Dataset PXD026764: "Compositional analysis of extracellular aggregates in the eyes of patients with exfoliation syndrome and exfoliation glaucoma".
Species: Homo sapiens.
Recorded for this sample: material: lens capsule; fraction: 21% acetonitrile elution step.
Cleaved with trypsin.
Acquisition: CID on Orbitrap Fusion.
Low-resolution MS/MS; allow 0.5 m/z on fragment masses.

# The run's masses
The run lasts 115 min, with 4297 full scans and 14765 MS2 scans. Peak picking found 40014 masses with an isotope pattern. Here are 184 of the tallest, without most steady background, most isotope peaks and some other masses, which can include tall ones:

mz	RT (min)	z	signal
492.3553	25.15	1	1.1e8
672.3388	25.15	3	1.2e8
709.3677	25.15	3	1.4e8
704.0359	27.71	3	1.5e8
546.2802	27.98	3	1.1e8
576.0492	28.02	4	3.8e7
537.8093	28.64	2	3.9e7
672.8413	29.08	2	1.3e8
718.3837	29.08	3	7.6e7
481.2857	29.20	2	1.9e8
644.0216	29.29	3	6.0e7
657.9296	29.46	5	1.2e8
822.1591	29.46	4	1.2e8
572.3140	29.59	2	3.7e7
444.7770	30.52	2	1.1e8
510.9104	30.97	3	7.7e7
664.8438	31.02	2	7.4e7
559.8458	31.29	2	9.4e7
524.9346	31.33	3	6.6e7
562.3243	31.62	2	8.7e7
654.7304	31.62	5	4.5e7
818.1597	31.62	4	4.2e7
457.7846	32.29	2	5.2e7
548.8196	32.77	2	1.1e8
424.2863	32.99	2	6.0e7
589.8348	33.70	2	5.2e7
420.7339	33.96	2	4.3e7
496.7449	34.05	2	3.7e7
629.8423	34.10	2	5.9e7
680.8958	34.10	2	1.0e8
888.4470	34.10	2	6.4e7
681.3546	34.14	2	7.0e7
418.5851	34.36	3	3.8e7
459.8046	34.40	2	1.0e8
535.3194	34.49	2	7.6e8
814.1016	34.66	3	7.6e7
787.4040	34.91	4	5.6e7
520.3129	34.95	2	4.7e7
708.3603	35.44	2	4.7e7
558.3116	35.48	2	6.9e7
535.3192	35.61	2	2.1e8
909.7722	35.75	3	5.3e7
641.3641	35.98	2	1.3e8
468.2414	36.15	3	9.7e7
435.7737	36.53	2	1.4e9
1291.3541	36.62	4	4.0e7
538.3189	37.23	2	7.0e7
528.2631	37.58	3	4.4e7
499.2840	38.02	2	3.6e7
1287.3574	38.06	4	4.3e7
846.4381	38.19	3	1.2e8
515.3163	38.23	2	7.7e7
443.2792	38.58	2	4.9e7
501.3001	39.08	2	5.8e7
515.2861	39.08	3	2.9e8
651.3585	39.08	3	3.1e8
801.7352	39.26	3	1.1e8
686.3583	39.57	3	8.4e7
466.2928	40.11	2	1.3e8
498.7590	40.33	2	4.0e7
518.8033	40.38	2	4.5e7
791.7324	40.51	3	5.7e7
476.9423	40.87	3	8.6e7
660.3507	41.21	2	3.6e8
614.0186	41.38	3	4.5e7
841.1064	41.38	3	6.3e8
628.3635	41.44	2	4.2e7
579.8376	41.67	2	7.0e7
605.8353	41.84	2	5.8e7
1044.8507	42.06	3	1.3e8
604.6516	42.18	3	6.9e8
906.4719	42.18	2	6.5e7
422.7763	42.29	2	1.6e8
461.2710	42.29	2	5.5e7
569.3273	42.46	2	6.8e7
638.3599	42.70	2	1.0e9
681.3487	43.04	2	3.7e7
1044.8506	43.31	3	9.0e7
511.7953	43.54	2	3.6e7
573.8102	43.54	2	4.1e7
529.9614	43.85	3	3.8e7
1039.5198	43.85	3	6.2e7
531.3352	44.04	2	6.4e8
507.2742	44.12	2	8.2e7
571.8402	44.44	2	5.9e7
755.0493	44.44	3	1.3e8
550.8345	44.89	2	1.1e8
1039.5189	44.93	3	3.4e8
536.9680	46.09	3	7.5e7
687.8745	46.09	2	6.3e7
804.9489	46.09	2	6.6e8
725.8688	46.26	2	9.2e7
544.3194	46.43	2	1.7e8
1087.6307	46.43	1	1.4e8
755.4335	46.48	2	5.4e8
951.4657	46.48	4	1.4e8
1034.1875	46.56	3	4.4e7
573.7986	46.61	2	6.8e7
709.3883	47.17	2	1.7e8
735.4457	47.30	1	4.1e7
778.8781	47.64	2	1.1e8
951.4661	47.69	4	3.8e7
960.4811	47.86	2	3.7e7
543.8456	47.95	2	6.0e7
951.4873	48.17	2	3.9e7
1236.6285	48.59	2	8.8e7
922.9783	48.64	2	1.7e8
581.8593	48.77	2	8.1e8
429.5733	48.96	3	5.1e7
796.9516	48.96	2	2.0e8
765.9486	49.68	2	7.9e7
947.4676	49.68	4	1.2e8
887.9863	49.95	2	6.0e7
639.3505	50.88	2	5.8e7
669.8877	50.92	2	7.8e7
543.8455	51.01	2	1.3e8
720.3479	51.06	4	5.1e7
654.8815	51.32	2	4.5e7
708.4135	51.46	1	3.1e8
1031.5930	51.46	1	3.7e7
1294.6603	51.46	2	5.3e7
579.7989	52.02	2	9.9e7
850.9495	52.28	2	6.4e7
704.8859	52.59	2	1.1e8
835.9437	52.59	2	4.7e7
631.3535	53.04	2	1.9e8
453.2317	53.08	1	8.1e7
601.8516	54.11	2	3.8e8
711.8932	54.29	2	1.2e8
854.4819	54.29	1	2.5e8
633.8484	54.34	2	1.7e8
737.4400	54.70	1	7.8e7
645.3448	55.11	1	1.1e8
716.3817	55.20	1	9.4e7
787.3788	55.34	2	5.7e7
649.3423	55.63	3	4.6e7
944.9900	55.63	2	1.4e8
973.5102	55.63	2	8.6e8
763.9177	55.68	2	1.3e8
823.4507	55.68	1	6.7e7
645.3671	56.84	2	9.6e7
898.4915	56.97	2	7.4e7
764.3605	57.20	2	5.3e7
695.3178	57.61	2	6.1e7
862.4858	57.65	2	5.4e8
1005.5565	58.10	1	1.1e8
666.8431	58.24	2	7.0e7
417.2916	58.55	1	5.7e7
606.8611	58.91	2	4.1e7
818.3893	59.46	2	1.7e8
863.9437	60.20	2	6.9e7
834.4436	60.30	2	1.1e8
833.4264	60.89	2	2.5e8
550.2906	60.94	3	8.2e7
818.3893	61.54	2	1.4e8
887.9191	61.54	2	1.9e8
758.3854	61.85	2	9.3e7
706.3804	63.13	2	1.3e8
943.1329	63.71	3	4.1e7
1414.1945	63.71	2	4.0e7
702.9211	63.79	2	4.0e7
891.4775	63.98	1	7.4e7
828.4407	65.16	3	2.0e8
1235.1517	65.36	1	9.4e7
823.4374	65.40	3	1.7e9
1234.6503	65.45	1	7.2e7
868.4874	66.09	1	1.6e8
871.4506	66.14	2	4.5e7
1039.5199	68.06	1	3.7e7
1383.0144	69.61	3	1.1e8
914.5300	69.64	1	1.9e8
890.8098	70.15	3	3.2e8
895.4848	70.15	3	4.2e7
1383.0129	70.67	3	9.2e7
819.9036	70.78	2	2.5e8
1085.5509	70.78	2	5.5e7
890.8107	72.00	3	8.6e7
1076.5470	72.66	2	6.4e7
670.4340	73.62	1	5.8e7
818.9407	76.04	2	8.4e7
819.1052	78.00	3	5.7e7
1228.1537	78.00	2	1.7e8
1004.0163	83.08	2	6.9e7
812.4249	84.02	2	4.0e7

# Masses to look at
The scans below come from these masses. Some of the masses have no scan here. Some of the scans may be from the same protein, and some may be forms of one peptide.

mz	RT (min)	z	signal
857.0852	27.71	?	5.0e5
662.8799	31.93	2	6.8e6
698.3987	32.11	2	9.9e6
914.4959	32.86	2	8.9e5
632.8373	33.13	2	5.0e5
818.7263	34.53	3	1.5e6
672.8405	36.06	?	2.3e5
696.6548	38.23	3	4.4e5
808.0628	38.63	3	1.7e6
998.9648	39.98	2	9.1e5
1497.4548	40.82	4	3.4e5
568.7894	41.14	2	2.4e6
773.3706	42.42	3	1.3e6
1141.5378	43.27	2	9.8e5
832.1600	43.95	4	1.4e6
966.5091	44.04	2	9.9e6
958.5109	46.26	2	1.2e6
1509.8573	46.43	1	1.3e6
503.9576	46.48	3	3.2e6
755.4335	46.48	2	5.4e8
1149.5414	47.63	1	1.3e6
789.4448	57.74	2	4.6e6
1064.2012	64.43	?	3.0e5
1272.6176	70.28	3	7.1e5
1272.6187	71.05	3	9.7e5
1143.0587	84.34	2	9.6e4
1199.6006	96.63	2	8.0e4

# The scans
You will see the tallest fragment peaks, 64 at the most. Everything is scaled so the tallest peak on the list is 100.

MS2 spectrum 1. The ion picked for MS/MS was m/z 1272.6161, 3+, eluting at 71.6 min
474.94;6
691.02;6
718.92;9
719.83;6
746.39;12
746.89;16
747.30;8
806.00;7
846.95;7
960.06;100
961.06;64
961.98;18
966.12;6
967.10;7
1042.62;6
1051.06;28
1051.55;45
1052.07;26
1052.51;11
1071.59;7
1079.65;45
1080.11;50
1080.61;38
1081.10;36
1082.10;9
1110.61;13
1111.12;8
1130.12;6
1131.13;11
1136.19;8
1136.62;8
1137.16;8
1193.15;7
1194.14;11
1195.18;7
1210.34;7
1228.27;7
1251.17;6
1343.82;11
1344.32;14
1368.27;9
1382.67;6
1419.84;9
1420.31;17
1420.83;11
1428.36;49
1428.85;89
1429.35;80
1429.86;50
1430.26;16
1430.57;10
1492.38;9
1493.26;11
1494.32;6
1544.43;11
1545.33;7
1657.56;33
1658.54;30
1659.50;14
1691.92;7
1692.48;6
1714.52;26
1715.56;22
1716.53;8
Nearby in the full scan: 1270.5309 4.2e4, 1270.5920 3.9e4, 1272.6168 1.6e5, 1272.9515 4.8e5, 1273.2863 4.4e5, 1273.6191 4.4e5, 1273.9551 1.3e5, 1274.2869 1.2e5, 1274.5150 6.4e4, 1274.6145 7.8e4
Ion assignments:
ion	m/z
y2	474.94
y5	806.00
y6	966.12
y8	1194.14
y11	1492.38
y11^2+	746.89
y18^2+	1051.55
y19^2+	1080.11
y20^2+	1136.19
y24^2+	1343.82
y26^2+	1428.85
y32^2+	1691.92
b5	718.92
b7	846.95
b8	960.06
b10	1130.12
b14	1544.43
b15	1657.56
b16	1714.52
b27^2+	1368.27
y26-17^2+ or y26-18^2+	1419.84
b8 isotope	961.06
y8 isotope	1195.18
y11 isotope	1493.26
b14 isotope	1545.33
b15 isotope	1658.54
b16 isotope	1715.56
Peptide call: [TMT6plex]-GFP[Oxidation]GDAGLP[Oxidation]GPP[Oxidation]GFLGPP[Oxidation]GP[Oxidation]AGTP[Oxidation]GQIDC[Carbamidomethyl]DTDVK[TMT6plex]
Estimated probability: 15%
Runners-up: [TMT6plex]-GFP[Oxidation]GDAGLP[Oxidation]GPP[Oxidation]GFLGP[Oxidation]P[Oxidation]GPAGTP[Oxidation]GQIDC[Carbamidomethyl]DTDVK[TMT6plex] (prob. 15%); other (prob. 70%)
The peaks do not settle the modification site.
Source protein: Collagen alpha-2(IV) chain (COL4A2, P08572), if the peptide is right

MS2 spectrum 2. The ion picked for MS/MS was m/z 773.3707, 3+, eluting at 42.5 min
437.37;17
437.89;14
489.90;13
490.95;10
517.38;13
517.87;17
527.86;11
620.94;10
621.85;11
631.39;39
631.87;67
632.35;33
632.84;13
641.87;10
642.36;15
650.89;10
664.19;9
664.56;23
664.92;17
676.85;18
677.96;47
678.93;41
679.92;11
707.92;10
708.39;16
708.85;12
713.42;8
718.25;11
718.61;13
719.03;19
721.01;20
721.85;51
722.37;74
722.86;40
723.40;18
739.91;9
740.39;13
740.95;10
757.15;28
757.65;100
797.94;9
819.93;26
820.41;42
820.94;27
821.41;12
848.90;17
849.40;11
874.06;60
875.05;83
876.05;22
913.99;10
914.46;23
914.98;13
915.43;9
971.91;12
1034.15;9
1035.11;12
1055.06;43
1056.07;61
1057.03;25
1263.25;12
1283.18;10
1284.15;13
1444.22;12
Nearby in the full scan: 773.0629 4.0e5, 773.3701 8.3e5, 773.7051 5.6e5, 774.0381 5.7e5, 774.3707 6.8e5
Ion assignments:
ion	m/z
y3	621.85
y6	875.05
y6^2+	437.89
y7	1035.11
y9	1263.25
y9^2+	631.87
b5	797.94
b7	1055.06
b7^2+	527.86
b9	1283.18
b9^2+	642.36
b10^2+	722.37
b12^2+	820.41
b13^2+	848.90
b14^2+	914.46
b15^2+	971.91
y6 isotope	876.05
Peptide call: [TMT6plex]-HSQTDQEPMC[Carbamidomethyl]PVGMN[Deamidated]K[TMT6plex]
Estimated probability: 65%
Runners-up: [TMT6plex]-HSQTDQ[Deamidated]EPMC[Carbamidomethyl]PVGMNK[TMT6plex] (prob. 15%); [TMT6plex]-HSQ[Deamidated]TDQEPMC[Carbamidomethyl]PVGMNK[TMT6plex] (prob. 5%); other (prob. 15%)
The peaks do not settle the modification site.
Source protein: Collagen alpha-2(IV) chain (COL4A2, P08572)

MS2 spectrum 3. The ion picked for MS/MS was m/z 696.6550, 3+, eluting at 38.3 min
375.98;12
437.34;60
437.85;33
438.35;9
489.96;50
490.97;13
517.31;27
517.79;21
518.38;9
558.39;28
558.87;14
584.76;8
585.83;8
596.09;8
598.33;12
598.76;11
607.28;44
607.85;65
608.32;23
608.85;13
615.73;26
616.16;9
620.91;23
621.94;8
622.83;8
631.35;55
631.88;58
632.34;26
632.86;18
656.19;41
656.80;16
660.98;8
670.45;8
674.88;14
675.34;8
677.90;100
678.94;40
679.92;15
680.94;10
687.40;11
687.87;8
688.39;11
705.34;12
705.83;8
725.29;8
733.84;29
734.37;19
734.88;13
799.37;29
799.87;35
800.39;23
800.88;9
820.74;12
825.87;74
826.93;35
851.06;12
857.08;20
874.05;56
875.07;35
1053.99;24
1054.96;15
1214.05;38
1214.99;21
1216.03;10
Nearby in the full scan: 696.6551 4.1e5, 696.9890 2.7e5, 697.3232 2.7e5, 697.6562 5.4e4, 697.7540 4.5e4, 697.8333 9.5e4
Ion assignments:
ion	m/z
y1	375.98
y2	489.96
y3	620.91
y4	677.90
y6	874.05
y6^2+	437.34
y9^2+	631.88
b7	825.87
b9	1053.99
b10	1214.05
b10^2+	607.85
b11^2+	656.19
b12^2+	705.34
b13^2+	733.84
b14^2+	799.87
y4-17	660.98
y6-17 or b15^2+	857.08
y2 isotope	490.97
y3 isotope	621.94
y4 isotope	678.94
b7 isotope	826.93
y6 isotope	875.07
b9 isotope	1054.96
b10 isotope	1214.99
Peptide call: HSQTDQEPMC[Carbamidomethyl]PVGMNK[TMT6plex]
Estimated probability: 99%
Source protein: Collagen alpha-2(IV) chain (COL4A2, P08572)

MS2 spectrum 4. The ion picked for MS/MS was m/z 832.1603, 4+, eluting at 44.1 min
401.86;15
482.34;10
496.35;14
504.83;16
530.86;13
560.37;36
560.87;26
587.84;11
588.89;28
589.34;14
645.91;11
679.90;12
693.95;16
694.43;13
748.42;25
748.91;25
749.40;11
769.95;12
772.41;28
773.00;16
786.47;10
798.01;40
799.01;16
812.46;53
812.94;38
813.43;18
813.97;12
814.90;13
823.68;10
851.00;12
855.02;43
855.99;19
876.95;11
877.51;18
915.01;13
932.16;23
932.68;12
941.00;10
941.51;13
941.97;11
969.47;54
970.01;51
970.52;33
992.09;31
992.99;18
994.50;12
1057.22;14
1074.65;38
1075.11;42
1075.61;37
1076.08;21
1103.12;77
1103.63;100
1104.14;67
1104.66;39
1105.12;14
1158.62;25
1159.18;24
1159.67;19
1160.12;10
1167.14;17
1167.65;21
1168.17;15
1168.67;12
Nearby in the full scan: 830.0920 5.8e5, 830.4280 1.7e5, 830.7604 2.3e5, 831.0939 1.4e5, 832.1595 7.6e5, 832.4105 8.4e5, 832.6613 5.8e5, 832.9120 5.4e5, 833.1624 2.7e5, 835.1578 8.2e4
Ion assignments:
ion	m/z
y6	645.91
y17^2+	812.46
y19^2+	941.51
y20^2+	970.01
y22^2+	1075.11
y23^2+	1103.63
y24^2+	1167.65
b2	401.86
b3	530.86
b4	587.84
b7	855.02
b9^2+	560.37
b6 or y8-18	798.01
b19^2+ or b8	992.09
b7 isotope	855.99
Peptide call: [TMT6plex]-GDEGPIGHQGPIGQEGAPGRP[Oxidation]GSP[Oxidation]GLP[Oxidation]GMP[Oxidation]GR
Estimated probability: 15%
Runners-up: [TMT6plex]-GDEGPIGHQGPIGQEGAP[Oxidation]GRP[Oxidation]GSPGLP[Oxidation]GMP[Oxidation]GR (prob. 15%); [TMT6plex]-GDEGPIGHQGPIGQEGAP[Oxidation]GRPGSP[Oxidation]GLP[Oxidation]GMP[Oxidation]GR (prob. 10%); [TMT6plex]-GDEGPIGHQGPIGQEGAP[Oxidation]GRP[Oxidation]GSP[Oxidation]GLP[Oxidation]GMPGR (prob. 5%); other (prob. 55%)
The peaks do not settle the modification site.
Source protein: Collagen alpha-2(IV) chain (COL4A2, P08572), if the peptide is right

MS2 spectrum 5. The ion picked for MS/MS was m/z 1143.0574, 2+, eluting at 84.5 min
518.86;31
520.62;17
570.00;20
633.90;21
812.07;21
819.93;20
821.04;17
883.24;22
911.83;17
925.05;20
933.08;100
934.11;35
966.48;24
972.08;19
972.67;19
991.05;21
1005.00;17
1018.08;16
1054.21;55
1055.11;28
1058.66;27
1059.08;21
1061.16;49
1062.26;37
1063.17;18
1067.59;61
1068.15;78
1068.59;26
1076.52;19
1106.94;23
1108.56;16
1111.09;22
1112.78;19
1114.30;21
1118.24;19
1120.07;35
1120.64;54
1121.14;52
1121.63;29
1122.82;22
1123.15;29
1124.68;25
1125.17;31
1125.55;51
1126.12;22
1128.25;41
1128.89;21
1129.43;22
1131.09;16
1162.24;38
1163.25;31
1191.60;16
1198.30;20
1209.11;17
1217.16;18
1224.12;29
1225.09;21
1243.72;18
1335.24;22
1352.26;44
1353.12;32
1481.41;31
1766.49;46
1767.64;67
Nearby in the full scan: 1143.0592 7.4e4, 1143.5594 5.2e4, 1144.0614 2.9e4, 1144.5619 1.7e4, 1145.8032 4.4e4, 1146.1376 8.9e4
Ion assignments: nothing assigned
Peptide call: no confident match

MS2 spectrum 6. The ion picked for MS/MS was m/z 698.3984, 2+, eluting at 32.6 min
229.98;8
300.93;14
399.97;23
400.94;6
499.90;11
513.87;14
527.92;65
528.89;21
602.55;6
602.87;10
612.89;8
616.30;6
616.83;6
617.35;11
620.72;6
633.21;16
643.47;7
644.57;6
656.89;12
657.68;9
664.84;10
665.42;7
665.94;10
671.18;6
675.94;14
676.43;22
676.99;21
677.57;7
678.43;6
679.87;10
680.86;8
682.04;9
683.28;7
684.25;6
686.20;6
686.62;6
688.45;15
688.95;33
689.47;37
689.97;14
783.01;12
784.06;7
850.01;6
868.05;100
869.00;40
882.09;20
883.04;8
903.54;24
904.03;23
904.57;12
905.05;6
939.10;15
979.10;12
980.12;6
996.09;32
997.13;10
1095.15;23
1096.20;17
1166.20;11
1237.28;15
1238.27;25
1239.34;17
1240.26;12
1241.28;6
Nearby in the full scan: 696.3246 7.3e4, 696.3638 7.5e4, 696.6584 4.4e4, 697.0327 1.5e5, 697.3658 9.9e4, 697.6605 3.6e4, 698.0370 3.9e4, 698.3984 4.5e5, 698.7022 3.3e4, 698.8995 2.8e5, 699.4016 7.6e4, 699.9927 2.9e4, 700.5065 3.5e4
Ion assignments:
ion	m/z
y5	513.87
y6	612.89
y9	868.05
y10	996.09
y11	1095.15
b1	300.93
b2	399.97
b3	527.92
b5	682.04
b6	783.01
b7	882.09
b8	939.10
y9-18	850.01
y10-17	979.10
a3	499.90
prec-18^2+	688.95
b2 isotope	400.94
b3 isotope	528.89
b6 isotope	784.06
y9 isotope	869.00
b7 isotope	883.04
y10-17 isotope	980.12
y10 isotope	997.13
y11 isotope	1096.20
Peptide call: [TMT6plex]-AVQPGTVGPQGR
Estimated probability: 98%
Source protein: Collagen alpha-2(IV) chain (COL4A2, P08572)

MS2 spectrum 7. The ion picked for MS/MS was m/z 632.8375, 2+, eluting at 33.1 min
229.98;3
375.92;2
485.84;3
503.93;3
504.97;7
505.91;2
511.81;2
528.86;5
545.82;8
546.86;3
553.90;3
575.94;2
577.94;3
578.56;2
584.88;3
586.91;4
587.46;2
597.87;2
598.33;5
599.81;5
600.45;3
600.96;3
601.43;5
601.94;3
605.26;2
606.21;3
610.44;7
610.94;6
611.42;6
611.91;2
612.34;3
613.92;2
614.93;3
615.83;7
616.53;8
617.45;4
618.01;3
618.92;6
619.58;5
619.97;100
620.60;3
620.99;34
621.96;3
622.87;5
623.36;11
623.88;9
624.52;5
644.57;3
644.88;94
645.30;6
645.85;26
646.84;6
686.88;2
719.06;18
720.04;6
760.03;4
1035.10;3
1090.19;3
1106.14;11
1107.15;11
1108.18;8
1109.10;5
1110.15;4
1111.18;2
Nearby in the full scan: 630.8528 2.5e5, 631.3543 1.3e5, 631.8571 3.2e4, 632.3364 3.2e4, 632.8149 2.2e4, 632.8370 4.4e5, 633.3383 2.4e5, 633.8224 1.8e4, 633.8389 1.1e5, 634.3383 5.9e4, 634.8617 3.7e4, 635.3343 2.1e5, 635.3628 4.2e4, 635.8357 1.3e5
Ion assignments: nothing assigned
Peptide call: no reliable match

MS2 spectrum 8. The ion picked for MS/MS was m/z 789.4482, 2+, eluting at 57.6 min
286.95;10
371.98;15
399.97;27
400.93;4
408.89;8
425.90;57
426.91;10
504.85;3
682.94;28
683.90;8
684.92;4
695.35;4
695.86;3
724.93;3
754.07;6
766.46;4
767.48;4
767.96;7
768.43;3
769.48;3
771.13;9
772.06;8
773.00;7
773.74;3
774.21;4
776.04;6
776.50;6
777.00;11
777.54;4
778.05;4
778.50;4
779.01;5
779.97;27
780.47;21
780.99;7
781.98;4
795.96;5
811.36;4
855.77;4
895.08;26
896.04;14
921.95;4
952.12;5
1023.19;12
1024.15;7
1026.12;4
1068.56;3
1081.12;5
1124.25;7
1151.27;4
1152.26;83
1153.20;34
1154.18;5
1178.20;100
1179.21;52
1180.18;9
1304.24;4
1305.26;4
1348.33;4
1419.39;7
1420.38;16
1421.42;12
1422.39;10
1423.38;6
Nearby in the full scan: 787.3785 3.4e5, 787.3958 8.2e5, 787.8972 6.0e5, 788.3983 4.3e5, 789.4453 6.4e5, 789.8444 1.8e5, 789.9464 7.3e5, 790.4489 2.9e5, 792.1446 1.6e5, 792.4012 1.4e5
Ion assignments:
ion	m/z
y4	425.90
y8	795.96
y11	1081.12
y12	1178.20
b1	286.95
b2	399.97
b8	952.12
b9	1023.19
b10	1152.26
y4-17	408.89
y8-17	779.01
a2	371.98
a6	754.07
a10	1124.25
y7 or b5	682.94
y9 or b7	895.08
prec-18^2+	779.97
b2 isotope	400.93
y4 isotope	426.91
b10 isotope	1153.20
y12 isotope	1179.21
Peptide call: [TMT6plex]-GLPGEVLGAQ[Deamidated]PGPR
Estimated probability: 95%
Source protein: Collagen alpha-2(IV) chain (COL4A2, P08572)

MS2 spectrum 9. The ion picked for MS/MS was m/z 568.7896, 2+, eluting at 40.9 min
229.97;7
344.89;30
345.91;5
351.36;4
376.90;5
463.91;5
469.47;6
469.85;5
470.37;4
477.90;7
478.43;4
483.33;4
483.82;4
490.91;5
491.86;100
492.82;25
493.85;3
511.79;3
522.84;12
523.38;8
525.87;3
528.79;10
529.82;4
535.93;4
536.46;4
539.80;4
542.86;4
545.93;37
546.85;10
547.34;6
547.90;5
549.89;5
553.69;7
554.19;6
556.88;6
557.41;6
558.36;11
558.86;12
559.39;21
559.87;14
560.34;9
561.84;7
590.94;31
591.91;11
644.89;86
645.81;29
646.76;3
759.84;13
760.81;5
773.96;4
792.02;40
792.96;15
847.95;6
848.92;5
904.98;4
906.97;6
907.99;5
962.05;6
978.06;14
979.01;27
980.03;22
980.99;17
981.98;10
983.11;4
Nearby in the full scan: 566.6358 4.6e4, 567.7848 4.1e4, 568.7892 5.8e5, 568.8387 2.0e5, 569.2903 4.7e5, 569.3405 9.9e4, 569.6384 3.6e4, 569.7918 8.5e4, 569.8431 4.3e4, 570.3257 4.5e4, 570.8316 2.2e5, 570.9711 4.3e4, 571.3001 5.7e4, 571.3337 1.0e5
Ion assignments:
ion	m/z
y5	545.93
y6	644.89
y7	759.84
b1	376.90
b2	491.86
b3	590.94
b5	847.95
b6	904.98
b7	962.05
y5-17	528.79
a2	463.91
prec-18^2+	559.39
b2 isotope	492.82
y5-17 isotope	529.82
y5 isotope	546.85
b3 isotope	591.91
y6 isotope	645.81
y7 isotope	760.81
Peptide call: [TMT6plex]-FDVPC[Carbamidomethyl]GGR
Estimated probability: 95%
Source protein: Collagen alpha-2(IV) chain (COL4A2, P08572)

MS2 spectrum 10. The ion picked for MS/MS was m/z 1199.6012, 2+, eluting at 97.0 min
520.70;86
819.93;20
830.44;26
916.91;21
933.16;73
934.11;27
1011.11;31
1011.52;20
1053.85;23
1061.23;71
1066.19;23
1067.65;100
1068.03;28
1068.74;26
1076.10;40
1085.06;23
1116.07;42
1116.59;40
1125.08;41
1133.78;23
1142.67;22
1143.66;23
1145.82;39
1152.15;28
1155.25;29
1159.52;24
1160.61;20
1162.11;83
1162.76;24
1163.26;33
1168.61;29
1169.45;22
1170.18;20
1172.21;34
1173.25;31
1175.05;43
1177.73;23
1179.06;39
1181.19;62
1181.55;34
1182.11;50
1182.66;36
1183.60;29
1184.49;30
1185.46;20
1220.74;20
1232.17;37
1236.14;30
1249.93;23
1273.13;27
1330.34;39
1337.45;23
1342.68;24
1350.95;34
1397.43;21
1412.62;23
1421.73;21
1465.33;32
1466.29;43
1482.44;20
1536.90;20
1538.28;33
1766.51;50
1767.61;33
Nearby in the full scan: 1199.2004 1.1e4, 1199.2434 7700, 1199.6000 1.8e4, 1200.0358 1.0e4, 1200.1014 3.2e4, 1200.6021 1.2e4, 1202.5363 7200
Ion assignments:
ion	m/z
y11	1179.06
y12	1236.14
y13	1337.45
y15	1465.33
b7	933.16
b9	1061.23
b14	1538.28
b16	1766.51
b7 isotope	934.11
b16 isotope	1767.61
Peptide call: [TMT6plex]-AGLYGEIGATGDFGDIGDTINL
Estimated probability: 35%
Runners-up: other (prob. 65%)
Source protein: Collagen alpha-2(IV) chain (COL4A2, P08572), if the peptide is right

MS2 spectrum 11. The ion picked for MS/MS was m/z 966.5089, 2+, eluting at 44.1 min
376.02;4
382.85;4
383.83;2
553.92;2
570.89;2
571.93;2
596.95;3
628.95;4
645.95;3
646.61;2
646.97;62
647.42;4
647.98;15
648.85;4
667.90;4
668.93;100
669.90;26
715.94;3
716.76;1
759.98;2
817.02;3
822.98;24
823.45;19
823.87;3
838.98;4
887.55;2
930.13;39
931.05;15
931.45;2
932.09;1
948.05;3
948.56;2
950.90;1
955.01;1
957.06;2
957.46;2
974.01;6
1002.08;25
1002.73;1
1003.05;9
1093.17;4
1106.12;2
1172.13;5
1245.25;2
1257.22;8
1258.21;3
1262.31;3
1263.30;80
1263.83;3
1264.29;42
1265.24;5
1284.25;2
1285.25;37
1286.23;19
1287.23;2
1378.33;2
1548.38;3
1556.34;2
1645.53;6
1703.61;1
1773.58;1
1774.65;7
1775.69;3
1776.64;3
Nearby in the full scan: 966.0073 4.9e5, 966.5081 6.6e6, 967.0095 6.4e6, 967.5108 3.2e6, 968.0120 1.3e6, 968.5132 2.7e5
Ion assignments:
ion	m/z
y1	376.02
y4	646.97
y6	817.02
y7	930.13
y8	1093.17
y10	1263.30
y13	1548.38
y14	1645.53
y14^2+	822.98
b4	553.92
b5	668.93
b7	838.98
b8	1002.08
b10	1172.13
b11	1285.25
b14	1556.34
y4-18	628.95
y10-18	1245.25
a8	974.01
a11	1257.22
b5 isotope	669.90
y7 isotope	931.05
b11 isotope	1286.23
Peptide call: [TMT6plex]-GPP[Oxidation]GDP[Oxidation]GYP[Oxidation]GIP[Oxidation]GTK[TMT6plex]
Estimated probability: 70%
Runners-up: other (prob. 30%)
Source protein: Collagen alpha-2(IV) chain (COL4A2, P08572), if the peptide is right

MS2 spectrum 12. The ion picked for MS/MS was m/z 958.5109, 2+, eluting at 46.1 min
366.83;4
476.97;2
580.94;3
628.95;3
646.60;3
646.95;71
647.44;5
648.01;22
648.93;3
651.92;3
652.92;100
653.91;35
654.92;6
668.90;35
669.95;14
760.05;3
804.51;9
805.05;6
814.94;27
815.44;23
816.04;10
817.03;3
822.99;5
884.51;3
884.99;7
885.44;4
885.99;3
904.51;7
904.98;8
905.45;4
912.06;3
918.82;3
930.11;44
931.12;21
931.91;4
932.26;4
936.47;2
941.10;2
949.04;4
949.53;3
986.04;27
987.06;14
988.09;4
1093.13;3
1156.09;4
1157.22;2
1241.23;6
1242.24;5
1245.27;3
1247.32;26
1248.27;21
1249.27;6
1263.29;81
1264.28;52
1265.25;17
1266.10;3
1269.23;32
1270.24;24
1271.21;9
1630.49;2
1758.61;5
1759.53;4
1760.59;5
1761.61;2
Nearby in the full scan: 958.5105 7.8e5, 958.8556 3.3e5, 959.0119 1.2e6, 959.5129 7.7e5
Ion assignments:
ion	m/z
y2	476.97
y4	646.95
y5	760.05
y7	930.11
y8	1093.13
y10	1263.29
y14^2+	814.94
b5	652.92
b7	822.99
b8	986.04
b10	1156.09
b11	1269.23
y4-18	628.95
y7-18	912.06
y10-18	1245.27
b7-18	805.05
a11	1241.23
b5 isotope	653.91
y7 isotope	931.12
b8 isotope	987.06
b10 isotope	1157.22
y10 isotope	1264.28
b11 isotope	1270.24
Peptide call: [TMT6plex]-GPPGDP[Oxidation]GYP[Oxidation]GIP[Oxidation]GTK[TMT6plex]
Estimated probability: 55%
Runners-up: [TMT6plex]-GPP[Oxidation]GDPGYP[Oxidation]GIP[Oxidation]GTK[TMT6plex] (prob. 10%); other (prob. 35%)
The peaks do not settle the modification site.
Source protein: Collagen alpha-2(IV) chain (COL4A2, P08572), if the peptide is right

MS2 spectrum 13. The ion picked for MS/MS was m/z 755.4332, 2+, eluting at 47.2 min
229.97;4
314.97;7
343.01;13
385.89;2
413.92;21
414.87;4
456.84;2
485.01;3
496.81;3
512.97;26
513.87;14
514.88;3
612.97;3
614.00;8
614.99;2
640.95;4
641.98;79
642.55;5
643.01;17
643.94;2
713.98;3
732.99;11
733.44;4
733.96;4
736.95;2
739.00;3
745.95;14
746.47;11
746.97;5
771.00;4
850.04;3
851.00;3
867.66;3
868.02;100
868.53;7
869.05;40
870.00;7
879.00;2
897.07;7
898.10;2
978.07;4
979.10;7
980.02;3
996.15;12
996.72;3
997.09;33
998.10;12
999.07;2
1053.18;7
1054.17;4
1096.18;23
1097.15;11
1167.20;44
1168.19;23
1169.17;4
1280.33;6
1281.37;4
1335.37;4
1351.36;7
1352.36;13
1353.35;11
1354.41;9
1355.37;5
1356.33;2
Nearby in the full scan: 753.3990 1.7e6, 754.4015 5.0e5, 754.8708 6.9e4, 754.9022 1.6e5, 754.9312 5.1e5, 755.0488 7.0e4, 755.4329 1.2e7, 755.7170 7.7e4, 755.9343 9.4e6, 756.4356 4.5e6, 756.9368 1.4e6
Relative to scan 6, the neutral mass is about 114.07 Da heavier. Shared peaks include that scan's y6 and y9. Shifted by that mass: scan 6's b3 to 641.98 (b4 here), b6 to 897.07 (b7 here), b7 to 996.15 (b8 here), b8 to 1053.18 (b9 here).
Ion assignments:
ion	m/z
y4	456.84
y6	612.97
y7	713.98
y8	771.00
y9	868.02
y10	997.09
y11	1096.18
y12	1167.20
b1	343.01
b2	413.92
b3	512.97
b4	641.98
b5	739.00
b7	897.07
b8	996.15
b9	1053.18
b12	1335.37
y5-17	496.81
y9-18	850.04
y9-17	851.00
a1	314.97
a2	385.89
a3	485.01
a4	614.00
prec-18^2+	745.95
b2 isotope	414.87
b7 isotope	898.10
y10 isotope	998.10
b9 isotope	1054.17
y11 isotope	1097.15
y12 isotope	1168.19
Peptide call: [TMT6plex]-IAVQ[Deamidated]PGTVGPQGR
Estimated probability: 95%
Source protein: Collagen alpha-2(IV) chain (COL4A2, P08572)

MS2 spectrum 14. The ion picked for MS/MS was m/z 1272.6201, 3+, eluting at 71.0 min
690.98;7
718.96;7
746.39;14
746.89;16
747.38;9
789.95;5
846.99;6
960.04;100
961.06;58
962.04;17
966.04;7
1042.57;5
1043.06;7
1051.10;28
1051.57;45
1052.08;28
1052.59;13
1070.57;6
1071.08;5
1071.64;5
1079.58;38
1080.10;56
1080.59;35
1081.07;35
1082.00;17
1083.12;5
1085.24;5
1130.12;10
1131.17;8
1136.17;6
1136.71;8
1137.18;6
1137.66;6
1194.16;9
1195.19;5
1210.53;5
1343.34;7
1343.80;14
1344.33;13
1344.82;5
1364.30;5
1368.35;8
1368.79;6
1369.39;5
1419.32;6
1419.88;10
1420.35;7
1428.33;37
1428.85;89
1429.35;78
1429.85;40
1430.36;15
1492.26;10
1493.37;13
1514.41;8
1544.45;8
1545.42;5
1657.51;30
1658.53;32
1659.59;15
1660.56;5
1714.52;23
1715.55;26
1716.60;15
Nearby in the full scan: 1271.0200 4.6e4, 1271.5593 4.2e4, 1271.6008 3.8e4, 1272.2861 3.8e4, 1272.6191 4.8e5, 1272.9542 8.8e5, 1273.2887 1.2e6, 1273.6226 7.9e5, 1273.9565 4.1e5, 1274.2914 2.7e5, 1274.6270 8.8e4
Ion assignments:
ion	m/z
y6	966.04
y8	1194.16
y11	1492.26
y11^2+	746.89
y18^2+	1051.57
y19^2+	1080.10
y20^2+	1136.71
y24^2+	1343.80
y26^2+	1428.85
b5	718.96
b6	789.95
b7	846.99
b8	960.04
b10	1130.12
b14	1544.45
b15	1657.51
b16	1714.52
y26-17^2+ or y26-18^2+	1419.88
b8 isotope	961.06
b10 isotope	1131.17
y8 isotope	1195.19
b14 isotope	1545.42
b15 isotope	1658.53
b16 isotope	1715.55
Peptide call: [TMT6plex]-GFP[Oxidation]GDAGLP[Oxidation]GPP[Oxidation]GFLGPP[Oxidation]GP[Oxidation]AGTP[Oxidation]GQIDC[Carbamidomethyl]DTDVK[TMT6plex]
Estimated probability: 15%
Runners-up: [TMT6plex]-GFP[Oxidation]GDAGLP[Oxidation]GPP[Oxidation]GFLGP[Oxidation]P[Oxidation]GPAGTP[Oxidation]GQIDC[Carbamidomethyl]DTDVK[TMT6plex] (prob. 15%); other (prob. 70%)
The peaks do not settle the modification site.
Source protein: Collagen alpha-2(IV) chain (COL4A2, P08572), if the peptide is right

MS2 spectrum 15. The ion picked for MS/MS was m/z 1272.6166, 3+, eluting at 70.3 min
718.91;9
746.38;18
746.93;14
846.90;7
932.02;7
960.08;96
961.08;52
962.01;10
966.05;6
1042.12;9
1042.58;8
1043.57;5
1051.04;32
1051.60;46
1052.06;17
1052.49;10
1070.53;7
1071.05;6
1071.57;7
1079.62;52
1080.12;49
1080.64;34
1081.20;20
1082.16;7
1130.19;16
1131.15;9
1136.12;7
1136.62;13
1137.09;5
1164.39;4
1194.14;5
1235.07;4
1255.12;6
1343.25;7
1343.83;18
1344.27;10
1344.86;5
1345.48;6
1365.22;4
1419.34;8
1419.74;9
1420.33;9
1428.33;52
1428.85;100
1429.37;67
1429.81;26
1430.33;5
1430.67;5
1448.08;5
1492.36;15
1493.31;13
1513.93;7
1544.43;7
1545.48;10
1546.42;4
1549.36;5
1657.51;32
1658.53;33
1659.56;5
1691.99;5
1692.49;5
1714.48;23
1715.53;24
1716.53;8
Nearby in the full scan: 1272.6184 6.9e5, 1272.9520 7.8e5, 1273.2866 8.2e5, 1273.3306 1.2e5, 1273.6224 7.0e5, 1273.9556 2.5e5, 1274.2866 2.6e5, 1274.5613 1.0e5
Ion assignments:
ion	m/z
y6	966.05
y8	1194.14
y11	1492.36
y11^2+	746.93
y18^2+	1051.60
y19^2+	1079.62
y20^2+	1136.62
y24^2+	1343.83
y26^2+	1428.85
b5	718.91
b8	960.08
b10	1130.19
b14	1544.43
b15	1657.51
b16	1714.48
y26-18^2+	1419.34
b8 isotope	961.08
b10 isotope	1131.15
y11 isotope	1493.31
b15 isotope	1658.53
b16 isotope	1715.53
Peptide call: [TMT6plex]-GFP[Oxidation]GDAGLP[Oxidation]GPP[Oxidation]GFLGPP[Oxidation]GP[Oxidation]AGTP[Oxidation]GQIDC[Carbamidomethyl]DTDVK[TMT6plex]
Estimated probability: 15%
Runners-up: [TMT6plex]-GFP[Oxidation]GDAGLP[Oxidation]GPP[Oxidation]GFLGP[Oxidation]P[Oxidation]GPAGTP[Oxidation]GQIDC[Carbamidomethyl]DTDVK[TMT6plex] (prob. 15%); other (prob. 70%)
The peaks do not settle the modification site.
Source protein: Collagen alpha-2(IV) chain (COL4A2, P08572), if the peptide is right

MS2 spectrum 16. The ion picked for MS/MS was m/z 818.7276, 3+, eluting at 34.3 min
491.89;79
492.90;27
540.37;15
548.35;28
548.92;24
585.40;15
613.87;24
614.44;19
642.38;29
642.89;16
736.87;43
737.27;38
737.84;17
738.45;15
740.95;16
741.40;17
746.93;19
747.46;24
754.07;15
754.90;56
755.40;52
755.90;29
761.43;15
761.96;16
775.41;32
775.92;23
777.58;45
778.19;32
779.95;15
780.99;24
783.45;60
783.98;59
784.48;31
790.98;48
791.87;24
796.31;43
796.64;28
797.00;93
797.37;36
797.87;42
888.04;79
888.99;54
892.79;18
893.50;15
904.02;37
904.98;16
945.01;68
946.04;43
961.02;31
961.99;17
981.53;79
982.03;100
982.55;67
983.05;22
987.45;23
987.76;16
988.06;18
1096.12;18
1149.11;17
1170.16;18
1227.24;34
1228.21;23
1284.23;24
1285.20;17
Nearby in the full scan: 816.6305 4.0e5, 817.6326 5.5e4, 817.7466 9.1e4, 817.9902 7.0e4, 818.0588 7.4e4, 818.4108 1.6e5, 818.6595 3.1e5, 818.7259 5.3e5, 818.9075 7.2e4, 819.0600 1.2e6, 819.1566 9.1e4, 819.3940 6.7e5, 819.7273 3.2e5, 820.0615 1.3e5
Ion assignments:
ion	m/z
y4	491.89
y7	790.98
y8	888.04
y9	945.01
y11	1170.16
y11^2+	585.40
y18^2+	893.50
b6	797.00
b9	1096.12
b11	1284.23
b11^2+	642.38
b13^2+	754.90
b14^2+	783.45
b18^2+	982.03
y12^2+ or b10^2+	613.87
y12 or b10	1227.24
y4 isotope	492.90
y7 isotope	791.87
y8 isotope	888.99
y9 isotope	946.04
b11 isotope	1285.20
Peptide call: [TMT6plex]-RGP[Oxidation]P[Oxidation]GAP[Oxidation]GEMGPQGPP[Oxidation]GEP[Oxidation]GFR
Estimated probability: 45%
Runners-up: [TMT6plex]-RGPP[Oxidation]GAP[Oxidation]GEM[Oxidation]GPQGPP[Oxidation]GEP[Oxidation]GFR (prob. 10%); [TMT6plex]-RGP[Oxidation]P[Oxidation]GAPGEM[Oxidation]GPQGPP[Oxidation]GEP[Oxidation]GFR (prob. 10%); [TMT6plex]-RGP[Oxidation]P[Oxidation]GAP[Oxidation]GEMGPQGP[Oxidation]PGEP[Oxidation]GFR (prob. 5%); other (prob. 30%)
The peaks do not settle the modification site.
Source protein: Collagen alpha-2(IV) chain (COL4A2, P08572), if the peptide is right

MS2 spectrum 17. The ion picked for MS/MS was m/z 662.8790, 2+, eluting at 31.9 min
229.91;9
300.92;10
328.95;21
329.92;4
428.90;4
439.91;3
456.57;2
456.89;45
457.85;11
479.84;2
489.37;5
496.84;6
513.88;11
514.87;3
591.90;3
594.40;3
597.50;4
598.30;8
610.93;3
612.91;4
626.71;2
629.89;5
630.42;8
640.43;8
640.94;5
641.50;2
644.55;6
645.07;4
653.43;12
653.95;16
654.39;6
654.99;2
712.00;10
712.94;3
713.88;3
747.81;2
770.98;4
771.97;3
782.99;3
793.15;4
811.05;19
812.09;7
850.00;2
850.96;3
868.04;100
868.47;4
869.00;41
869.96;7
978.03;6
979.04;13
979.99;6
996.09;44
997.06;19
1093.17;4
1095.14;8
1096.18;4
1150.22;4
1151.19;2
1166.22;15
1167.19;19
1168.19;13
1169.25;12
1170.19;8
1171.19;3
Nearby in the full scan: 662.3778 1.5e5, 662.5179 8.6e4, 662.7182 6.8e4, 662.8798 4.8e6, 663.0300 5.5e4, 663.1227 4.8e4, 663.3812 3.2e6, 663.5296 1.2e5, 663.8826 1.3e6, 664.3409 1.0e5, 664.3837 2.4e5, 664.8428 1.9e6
Compared with scan 6, this peptide measures about 71.04 Da lighter. The peaks in common include that scan's y5, y6, y9 and y10. Shifted by that mass: that scan's b2 to 328.95 (b1 here), b5 to 610.93 (b4 here), b6 to 712.00 (b5 here), b7 to 811.05 (b6 here).
Ion assignments:
ion	m/z
y5	513.88
y6	612.91
y8	770.98
y9	868.04
y10	996.09
b1	328.95
b4	610.93
b5	712.00
b6	811.05
b9	1093.17
b10	1150.22
y5-17	496.84
y10-17	979.04
b6-18	793.15
a1	300.92
a2	428.90
y4 or b2	456.89
prec-18^2+	653.43
y5 isotope	514.87
b5 isotope	712.94
y8 isotope	771.97
b6 isotope	812.09
y10-17 isotope	979.99
y10 isotope	997.06
b10 isotope	1151.19
Peptide call: [TMT6plex]-VQPGTVGPQGR
Estimated probability: 98%
Source protein: Collagen alpha-2(IV) chain (COL4A2, P08572)

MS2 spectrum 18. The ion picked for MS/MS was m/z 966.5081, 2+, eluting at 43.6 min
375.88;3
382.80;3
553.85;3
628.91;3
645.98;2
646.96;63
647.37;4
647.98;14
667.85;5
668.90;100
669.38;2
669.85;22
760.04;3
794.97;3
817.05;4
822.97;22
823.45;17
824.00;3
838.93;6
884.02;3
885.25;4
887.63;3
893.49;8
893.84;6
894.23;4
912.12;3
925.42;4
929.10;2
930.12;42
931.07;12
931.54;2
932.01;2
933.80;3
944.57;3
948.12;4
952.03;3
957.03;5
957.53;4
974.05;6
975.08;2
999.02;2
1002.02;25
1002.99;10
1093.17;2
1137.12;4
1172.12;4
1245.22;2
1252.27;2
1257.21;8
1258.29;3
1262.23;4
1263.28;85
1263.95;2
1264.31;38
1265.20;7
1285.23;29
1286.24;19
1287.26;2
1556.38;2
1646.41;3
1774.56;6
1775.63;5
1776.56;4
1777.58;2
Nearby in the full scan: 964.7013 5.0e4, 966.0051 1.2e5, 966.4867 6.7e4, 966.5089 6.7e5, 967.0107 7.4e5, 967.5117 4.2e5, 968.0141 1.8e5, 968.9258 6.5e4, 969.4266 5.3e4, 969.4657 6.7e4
Ion assignments:
ion	m/z
y1	375.88
y4	646.96
y5	760.04
y6	817.05
y7	930.12
y8	1093.17
y10	1263.28
y14^2+	822.97
b4	553.85
b5	668.90
b7	838.93
b8	1002.02
b10	1172.12
b11	1285.23
b14	1556.38
y4-18	628.91
y7-18	912.12
y10-18	1245.22
a8	974.05
a11	1257.21
y7 isotope	931.07
b8 isotope	1002.99
b11 isotope	1286.24
Peptide call: [TMT6plex]-GPP[Oxidation]GDP[Oxidation]GYP[Oxidation]GIP[Oxidation]GTK[TMT6plex]
Estimated probability: 65%
Runners-up: other (prob. 35%)
Source protein: Collagen alpha-2(IV) chain (COL4A2, P08572), if the peptide is right

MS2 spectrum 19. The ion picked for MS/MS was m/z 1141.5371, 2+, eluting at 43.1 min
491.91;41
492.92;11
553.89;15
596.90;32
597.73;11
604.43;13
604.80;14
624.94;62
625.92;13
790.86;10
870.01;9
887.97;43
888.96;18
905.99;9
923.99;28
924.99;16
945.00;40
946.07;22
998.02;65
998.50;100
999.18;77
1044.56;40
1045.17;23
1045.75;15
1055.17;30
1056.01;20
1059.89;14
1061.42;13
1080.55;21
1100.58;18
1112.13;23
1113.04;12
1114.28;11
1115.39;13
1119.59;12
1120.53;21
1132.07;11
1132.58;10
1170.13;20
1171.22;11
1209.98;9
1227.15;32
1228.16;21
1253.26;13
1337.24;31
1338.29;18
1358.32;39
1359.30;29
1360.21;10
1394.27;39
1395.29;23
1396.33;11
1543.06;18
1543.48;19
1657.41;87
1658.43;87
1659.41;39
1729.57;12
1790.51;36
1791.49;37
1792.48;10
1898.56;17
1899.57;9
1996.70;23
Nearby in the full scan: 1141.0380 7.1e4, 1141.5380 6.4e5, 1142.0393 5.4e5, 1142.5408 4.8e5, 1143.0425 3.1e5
Ion assignments:
ion	m/z
y4	491.91
y8	887.97
y9	945.00
y11	1170.13
y12	1227.15
y13	1358.32
y16	1657.41
y19	1898.56
y20^2+	998.50
b4	553.89
b5	624.94
b8	923.99
b9	1055.17
b10	1112.13
b12	1337.24
b13	1394.27
b17	1790.51
y8-18	870.01
b8-18	905.99
prec-18^2+	1132.07
y4 isotope	492.92
b5 isotope	625.92
y8 isotope	888.96
b8 isotope	924.99
y9 isotope	946.07
b9 isotope	1056.01
b10 isotope	1113.04
y11 isotope	1171.22
y12 isotope	1228.16
b12 isotope	1338.29
y13 isotope	1359.30
b13 isotope	1395.29
y16 isotope	1658.43
b17 isotope	1791.49
y19 isotope	1899.57
Peptide call: [TMT6plex]-GPP[Oxidation]GAP[Oxidation]GEMGPQGPP[Oxidation]GEP[Oxidation]GFR
Estimated probability: 65%
Runners-up: other (prob. 35%)
Source protein: Collagen alpha-2(IV) chain (COL4A2, P08572), if the peptide is right

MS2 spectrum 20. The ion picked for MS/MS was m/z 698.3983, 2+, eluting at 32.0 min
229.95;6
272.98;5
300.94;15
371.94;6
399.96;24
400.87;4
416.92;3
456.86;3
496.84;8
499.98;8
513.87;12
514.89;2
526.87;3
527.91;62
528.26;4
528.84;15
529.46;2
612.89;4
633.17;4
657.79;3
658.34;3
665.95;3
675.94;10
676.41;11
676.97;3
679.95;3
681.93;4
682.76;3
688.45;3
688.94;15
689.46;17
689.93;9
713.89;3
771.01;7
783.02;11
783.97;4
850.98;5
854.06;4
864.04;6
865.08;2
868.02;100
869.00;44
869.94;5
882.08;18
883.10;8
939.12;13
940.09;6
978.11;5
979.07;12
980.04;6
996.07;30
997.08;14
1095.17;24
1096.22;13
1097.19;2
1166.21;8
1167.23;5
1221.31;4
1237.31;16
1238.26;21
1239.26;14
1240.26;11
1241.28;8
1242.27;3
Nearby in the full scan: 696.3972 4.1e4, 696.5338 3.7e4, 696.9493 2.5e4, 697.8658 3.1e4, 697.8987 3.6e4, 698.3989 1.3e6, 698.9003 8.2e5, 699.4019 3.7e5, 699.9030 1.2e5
Same precursor as scan 6. Shared peaks include scan 6's b6, b7, b8, y5, y6, y9, y10 and y11.
Ion assignments:
ion	m/z
y4	456.86
y5	513.87
y6	612.89
y7	713.89
y8	771.01
y9	868.02
y10	996.07
y11	1095.17
b1	300.94
b2	399.96
b3	527.91
b5	681.93
b6	783.02
b7	882.08
b8	939.12
b11	1221.31
y5-17	496.84
y9-17	850.98
y10-18	978.11
y10-17	979.07
b7-18	864.04
a1	272.98
a2	371.94
a3	499.98
prec-18^2+	688.94
b2 isotope	400.87
y5 isotope	514.89
b6 isotope	783.97
y9 isotope	869.00
b7 isotope	883.10
b8 isotope	940.09
y10-17 isotope	980.04
y10 isotope	997.08
y11 isotope	1096.22
Peptide call: [TMT6plex]-AVQPGTVGPQGR
Estimated probability: 99%
Source protein: Collagen alpha-2(IV) chain (COL4A2, P08572)

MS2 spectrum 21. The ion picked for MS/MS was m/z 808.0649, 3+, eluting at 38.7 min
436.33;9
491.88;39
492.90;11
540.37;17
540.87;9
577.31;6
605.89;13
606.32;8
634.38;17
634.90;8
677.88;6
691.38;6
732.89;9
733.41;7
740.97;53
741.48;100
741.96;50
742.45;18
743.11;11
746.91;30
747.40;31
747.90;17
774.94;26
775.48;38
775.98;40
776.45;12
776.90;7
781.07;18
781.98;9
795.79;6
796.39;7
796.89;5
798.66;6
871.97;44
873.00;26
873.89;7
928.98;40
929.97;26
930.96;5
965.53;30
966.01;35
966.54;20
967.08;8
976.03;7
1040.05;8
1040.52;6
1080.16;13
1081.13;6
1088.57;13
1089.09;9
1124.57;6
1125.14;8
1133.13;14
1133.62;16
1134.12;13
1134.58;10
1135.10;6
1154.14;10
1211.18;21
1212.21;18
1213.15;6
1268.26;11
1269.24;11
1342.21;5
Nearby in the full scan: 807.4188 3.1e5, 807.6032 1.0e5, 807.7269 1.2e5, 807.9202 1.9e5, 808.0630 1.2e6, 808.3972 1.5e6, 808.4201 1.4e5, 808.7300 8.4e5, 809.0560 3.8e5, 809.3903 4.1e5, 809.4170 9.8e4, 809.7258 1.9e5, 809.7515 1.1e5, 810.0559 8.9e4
Ion assignments:
ion	m/z
y4	491.88
y6	677.88
y7	774.94
y8	871.97
y8^2+	436.33
y9	928.98
y11	1154.14
y11^2+	577.31
y13	1342.21
b6	781.07
b9	1080.16
b9^2+	540.37
b11	1268.26
b11^2+	634.38
b13^2+	747.40
b14^2+	775.98
b18^2+	966.01
y10-17	1040.05
y12^2+ or b10^2+	605.89
y12 or b10	1211.18
y4 isotope	492.90
b6 isotope	781.98
y8 isotope	873.00
y9 isotope	929.97
b9 isotope	1081.13
Peptide call: [TMT6plex]-RGPP[Oxidation]GAP[Oxidation]GEMGPQGPPGEP[Oxidation]GFR
Estimated probability: 60%
Runners-up: other (prob. 40%)
Source protein: Collagen alpha-2(IV) chain (COL4A2, P08572), if the peptide is right

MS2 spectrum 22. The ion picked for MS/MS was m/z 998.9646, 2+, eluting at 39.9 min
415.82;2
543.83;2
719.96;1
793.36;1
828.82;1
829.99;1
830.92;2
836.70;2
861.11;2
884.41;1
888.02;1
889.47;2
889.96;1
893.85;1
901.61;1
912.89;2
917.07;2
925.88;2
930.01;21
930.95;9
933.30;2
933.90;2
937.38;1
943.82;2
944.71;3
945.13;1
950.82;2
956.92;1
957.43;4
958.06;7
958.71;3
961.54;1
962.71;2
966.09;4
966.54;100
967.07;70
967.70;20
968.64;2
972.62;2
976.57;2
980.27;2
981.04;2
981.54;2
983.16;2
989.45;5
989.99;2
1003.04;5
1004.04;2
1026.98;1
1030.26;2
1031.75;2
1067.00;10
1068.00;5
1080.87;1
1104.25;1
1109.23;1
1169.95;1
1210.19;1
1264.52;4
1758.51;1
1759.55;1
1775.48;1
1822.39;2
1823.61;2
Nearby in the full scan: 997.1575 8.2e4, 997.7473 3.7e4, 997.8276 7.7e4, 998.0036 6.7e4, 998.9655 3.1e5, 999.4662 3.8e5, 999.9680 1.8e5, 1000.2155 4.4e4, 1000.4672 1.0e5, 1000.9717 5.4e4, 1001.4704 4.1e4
Ion assignments: nothing assigned
Peptide call: unassigned

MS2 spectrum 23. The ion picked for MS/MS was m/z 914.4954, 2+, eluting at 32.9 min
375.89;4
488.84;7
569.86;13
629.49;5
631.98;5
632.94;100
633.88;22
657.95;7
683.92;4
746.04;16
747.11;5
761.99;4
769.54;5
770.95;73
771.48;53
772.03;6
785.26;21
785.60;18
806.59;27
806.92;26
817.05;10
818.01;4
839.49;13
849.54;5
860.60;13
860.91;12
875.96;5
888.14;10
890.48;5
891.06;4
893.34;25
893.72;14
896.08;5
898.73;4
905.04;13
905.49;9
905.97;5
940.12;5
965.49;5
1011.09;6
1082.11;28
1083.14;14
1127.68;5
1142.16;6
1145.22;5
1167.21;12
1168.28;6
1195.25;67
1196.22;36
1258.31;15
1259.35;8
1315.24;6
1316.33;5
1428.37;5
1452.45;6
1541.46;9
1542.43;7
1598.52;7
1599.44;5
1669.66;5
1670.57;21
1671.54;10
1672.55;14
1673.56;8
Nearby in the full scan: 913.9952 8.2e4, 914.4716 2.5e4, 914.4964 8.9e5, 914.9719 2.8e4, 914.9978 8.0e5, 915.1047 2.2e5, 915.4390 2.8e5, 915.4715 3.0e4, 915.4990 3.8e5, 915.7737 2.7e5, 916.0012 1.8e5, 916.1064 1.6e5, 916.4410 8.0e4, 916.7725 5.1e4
Ion assignments:
ion	m/z
y1	375.89
y4	632.94
y5	746.04
y6	817.05
y7	888.14
y10	1145.22
y11	1258.31
y11^2+	629.49
y12	1315.24
y12^2+	657.95
y13	1428.37
y14	1541.46
y14^2+	770.95
b4	569.86
b8	940.12
b9	1011.09
b10	1082.11
b11	1195.25
b14	1452.45
a11	1167.21
prec-18^2+	905.04
y4 isotope	633.88
y5 isotope	747.11
y6 isotope	818.01
b10 isotope	1083.14
b11 isotope	1196.22
y11 isotope	1259.35
y12 isotope	1316.33
y14 isotope	1542.43
Peptide call: [TMT6plex]-GP[Oxidation]P[Oxidation]GP[Oxidation]P[Oxidation]GSAALP[Oxidation]GSK[TMT6plex]
Estimated probability: 75%
Runners-up: other (prob. 25%)
Source protein: Collagen alpha-2(IV) chain (COL4A2, P08572), if the peptide is right

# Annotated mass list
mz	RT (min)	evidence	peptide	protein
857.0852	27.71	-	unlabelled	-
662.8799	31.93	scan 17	[TMT6plex]-VQPGTVGPQGR	COL4A2
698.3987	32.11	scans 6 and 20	[TMT6plex]-AVQPGTVGPQGR	COL4A2
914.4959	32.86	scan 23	[TMT6plex]-GP[Oxidation]P[Oxidation]GP[Oxidation]P[Oxidation]GSAALP[Oxidation]GSK[TMT6plex] (uncertain)	COL4A2, if the peptide is right
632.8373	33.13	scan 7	unlabelled	-
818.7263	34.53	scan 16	[TMT6plex]-RGP[Oxidation]P[Oxidation]GAP[Oxidation]GEMGPQGPP[Oxidation]GEP[Oxidation]GFR (only a guess)	COL4A2, if the peptide is right
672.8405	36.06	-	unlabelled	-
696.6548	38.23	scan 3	HSQTDQEPMC[Carbamidomethyl]PVGMNK[TMT6plex]	COL4A2
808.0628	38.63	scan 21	[TMT6plex]-RGPP[Oxidation]GAP[Oxidation]GEMGPQGPPGEP[Oxidation]GFR (uncertain)	COL4A2, if the peptide is right
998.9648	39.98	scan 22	unlabelled	-
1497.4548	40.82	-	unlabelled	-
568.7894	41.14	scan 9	[TMT6plex]-FDVPC[Carbamidomethyl]GGR	COL4A2
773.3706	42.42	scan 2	[TMT6plex]-HSQTDQEPMC[Carbamidomethyl]PVGMN[Deamidated]K[TMT6plex] (site uncertain)	COL4A2
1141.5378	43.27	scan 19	[TMT6plex]-GPP[Oxidation]GAP[Oxidation]GEMGPQGPP[Oxidation]GEP[Oxidation]GFR (uncertain)	COL4A2, if the peptide is right
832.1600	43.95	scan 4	[TMT6plex]-GDEGPIGHQGPIGQEGAPGRP[Oxidation]GSP[Oxidation]GLP[Oxidation]GMP[Oxidation]GR (only a guess)	COL4A2, if the peptide is right
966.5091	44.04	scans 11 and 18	[TMT6plex]-GPP[Oxidation]GDP[Oxidation]GYP[Oxidation]GIP[Oxidation]GTK[TMT6plex] (uncertain)	COL4A2, if the peptide is right
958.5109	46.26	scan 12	[TMT6plex]-GPPGDP[Oxidation]GYP[Oxidation]GIP[Oxidation]GTK[TMT6plex] (uncertain)	COL4A2, if the peptide is right
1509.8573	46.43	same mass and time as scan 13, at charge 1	[TMT6plex]-IAVQ[Deamidated]PGTVGPQGR	COL4A2
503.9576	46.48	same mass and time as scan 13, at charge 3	[TMT6plex]-IAVQ[Deamidated]PGTVGPQGR	COL4A2
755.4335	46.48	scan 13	[TMT6plex]-IAVQ[Deamidated]PGTVGPQGR	COL4A2
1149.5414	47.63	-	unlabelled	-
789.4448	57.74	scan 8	[TMT6plex]-GLPGEVLGAQ[Deamidated]PGPR	COL4A2
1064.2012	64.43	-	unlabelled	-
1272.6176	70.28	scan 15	[TMT6plex]-GFP[Oxidation]GDAGLP[Oxidation]GPP[Oxidation]GFLGPP[Oxidation]GP[Oxidation]AGTP[Oxidation]GQIDC[Carbamidomethyl]DTDVK[TMT6plex] (only a guess)	COL4A2, if the peptide is right
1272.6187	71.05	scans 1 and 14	[TMT6plex]-GFP[Oxidation]GDAGLP[Oxidation]GPP[Oxidation]GFLGPP[Oxidation]GP[Oxidation]AGTP[Oxidation]GQIDC[Carbamidomethyl]DTDVK[TMT6plex] (only a guess)	COL4A2, if the peptide is right
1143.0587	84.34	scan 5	unlabelled	-
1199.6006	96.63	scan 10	[TMT6plex]-AGLYGEIGATGDFGDIGDTINL (only a guess)	COL4A2, if the peptide is right

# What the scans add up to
- Scans 2, 3, 6, 8, 9, 13, 17 and 20: 6 peptides of Collagen alpha-2(IV) chain (COL4A2, P08572). These scans cover residues 38-45, 771-784, 1397-1409 and 1495-1510 of its 1712 residues. Scans 1, 4, 10, 11, 12, 14, 15, 16, 18, 19, 21 and 23 may belong here too.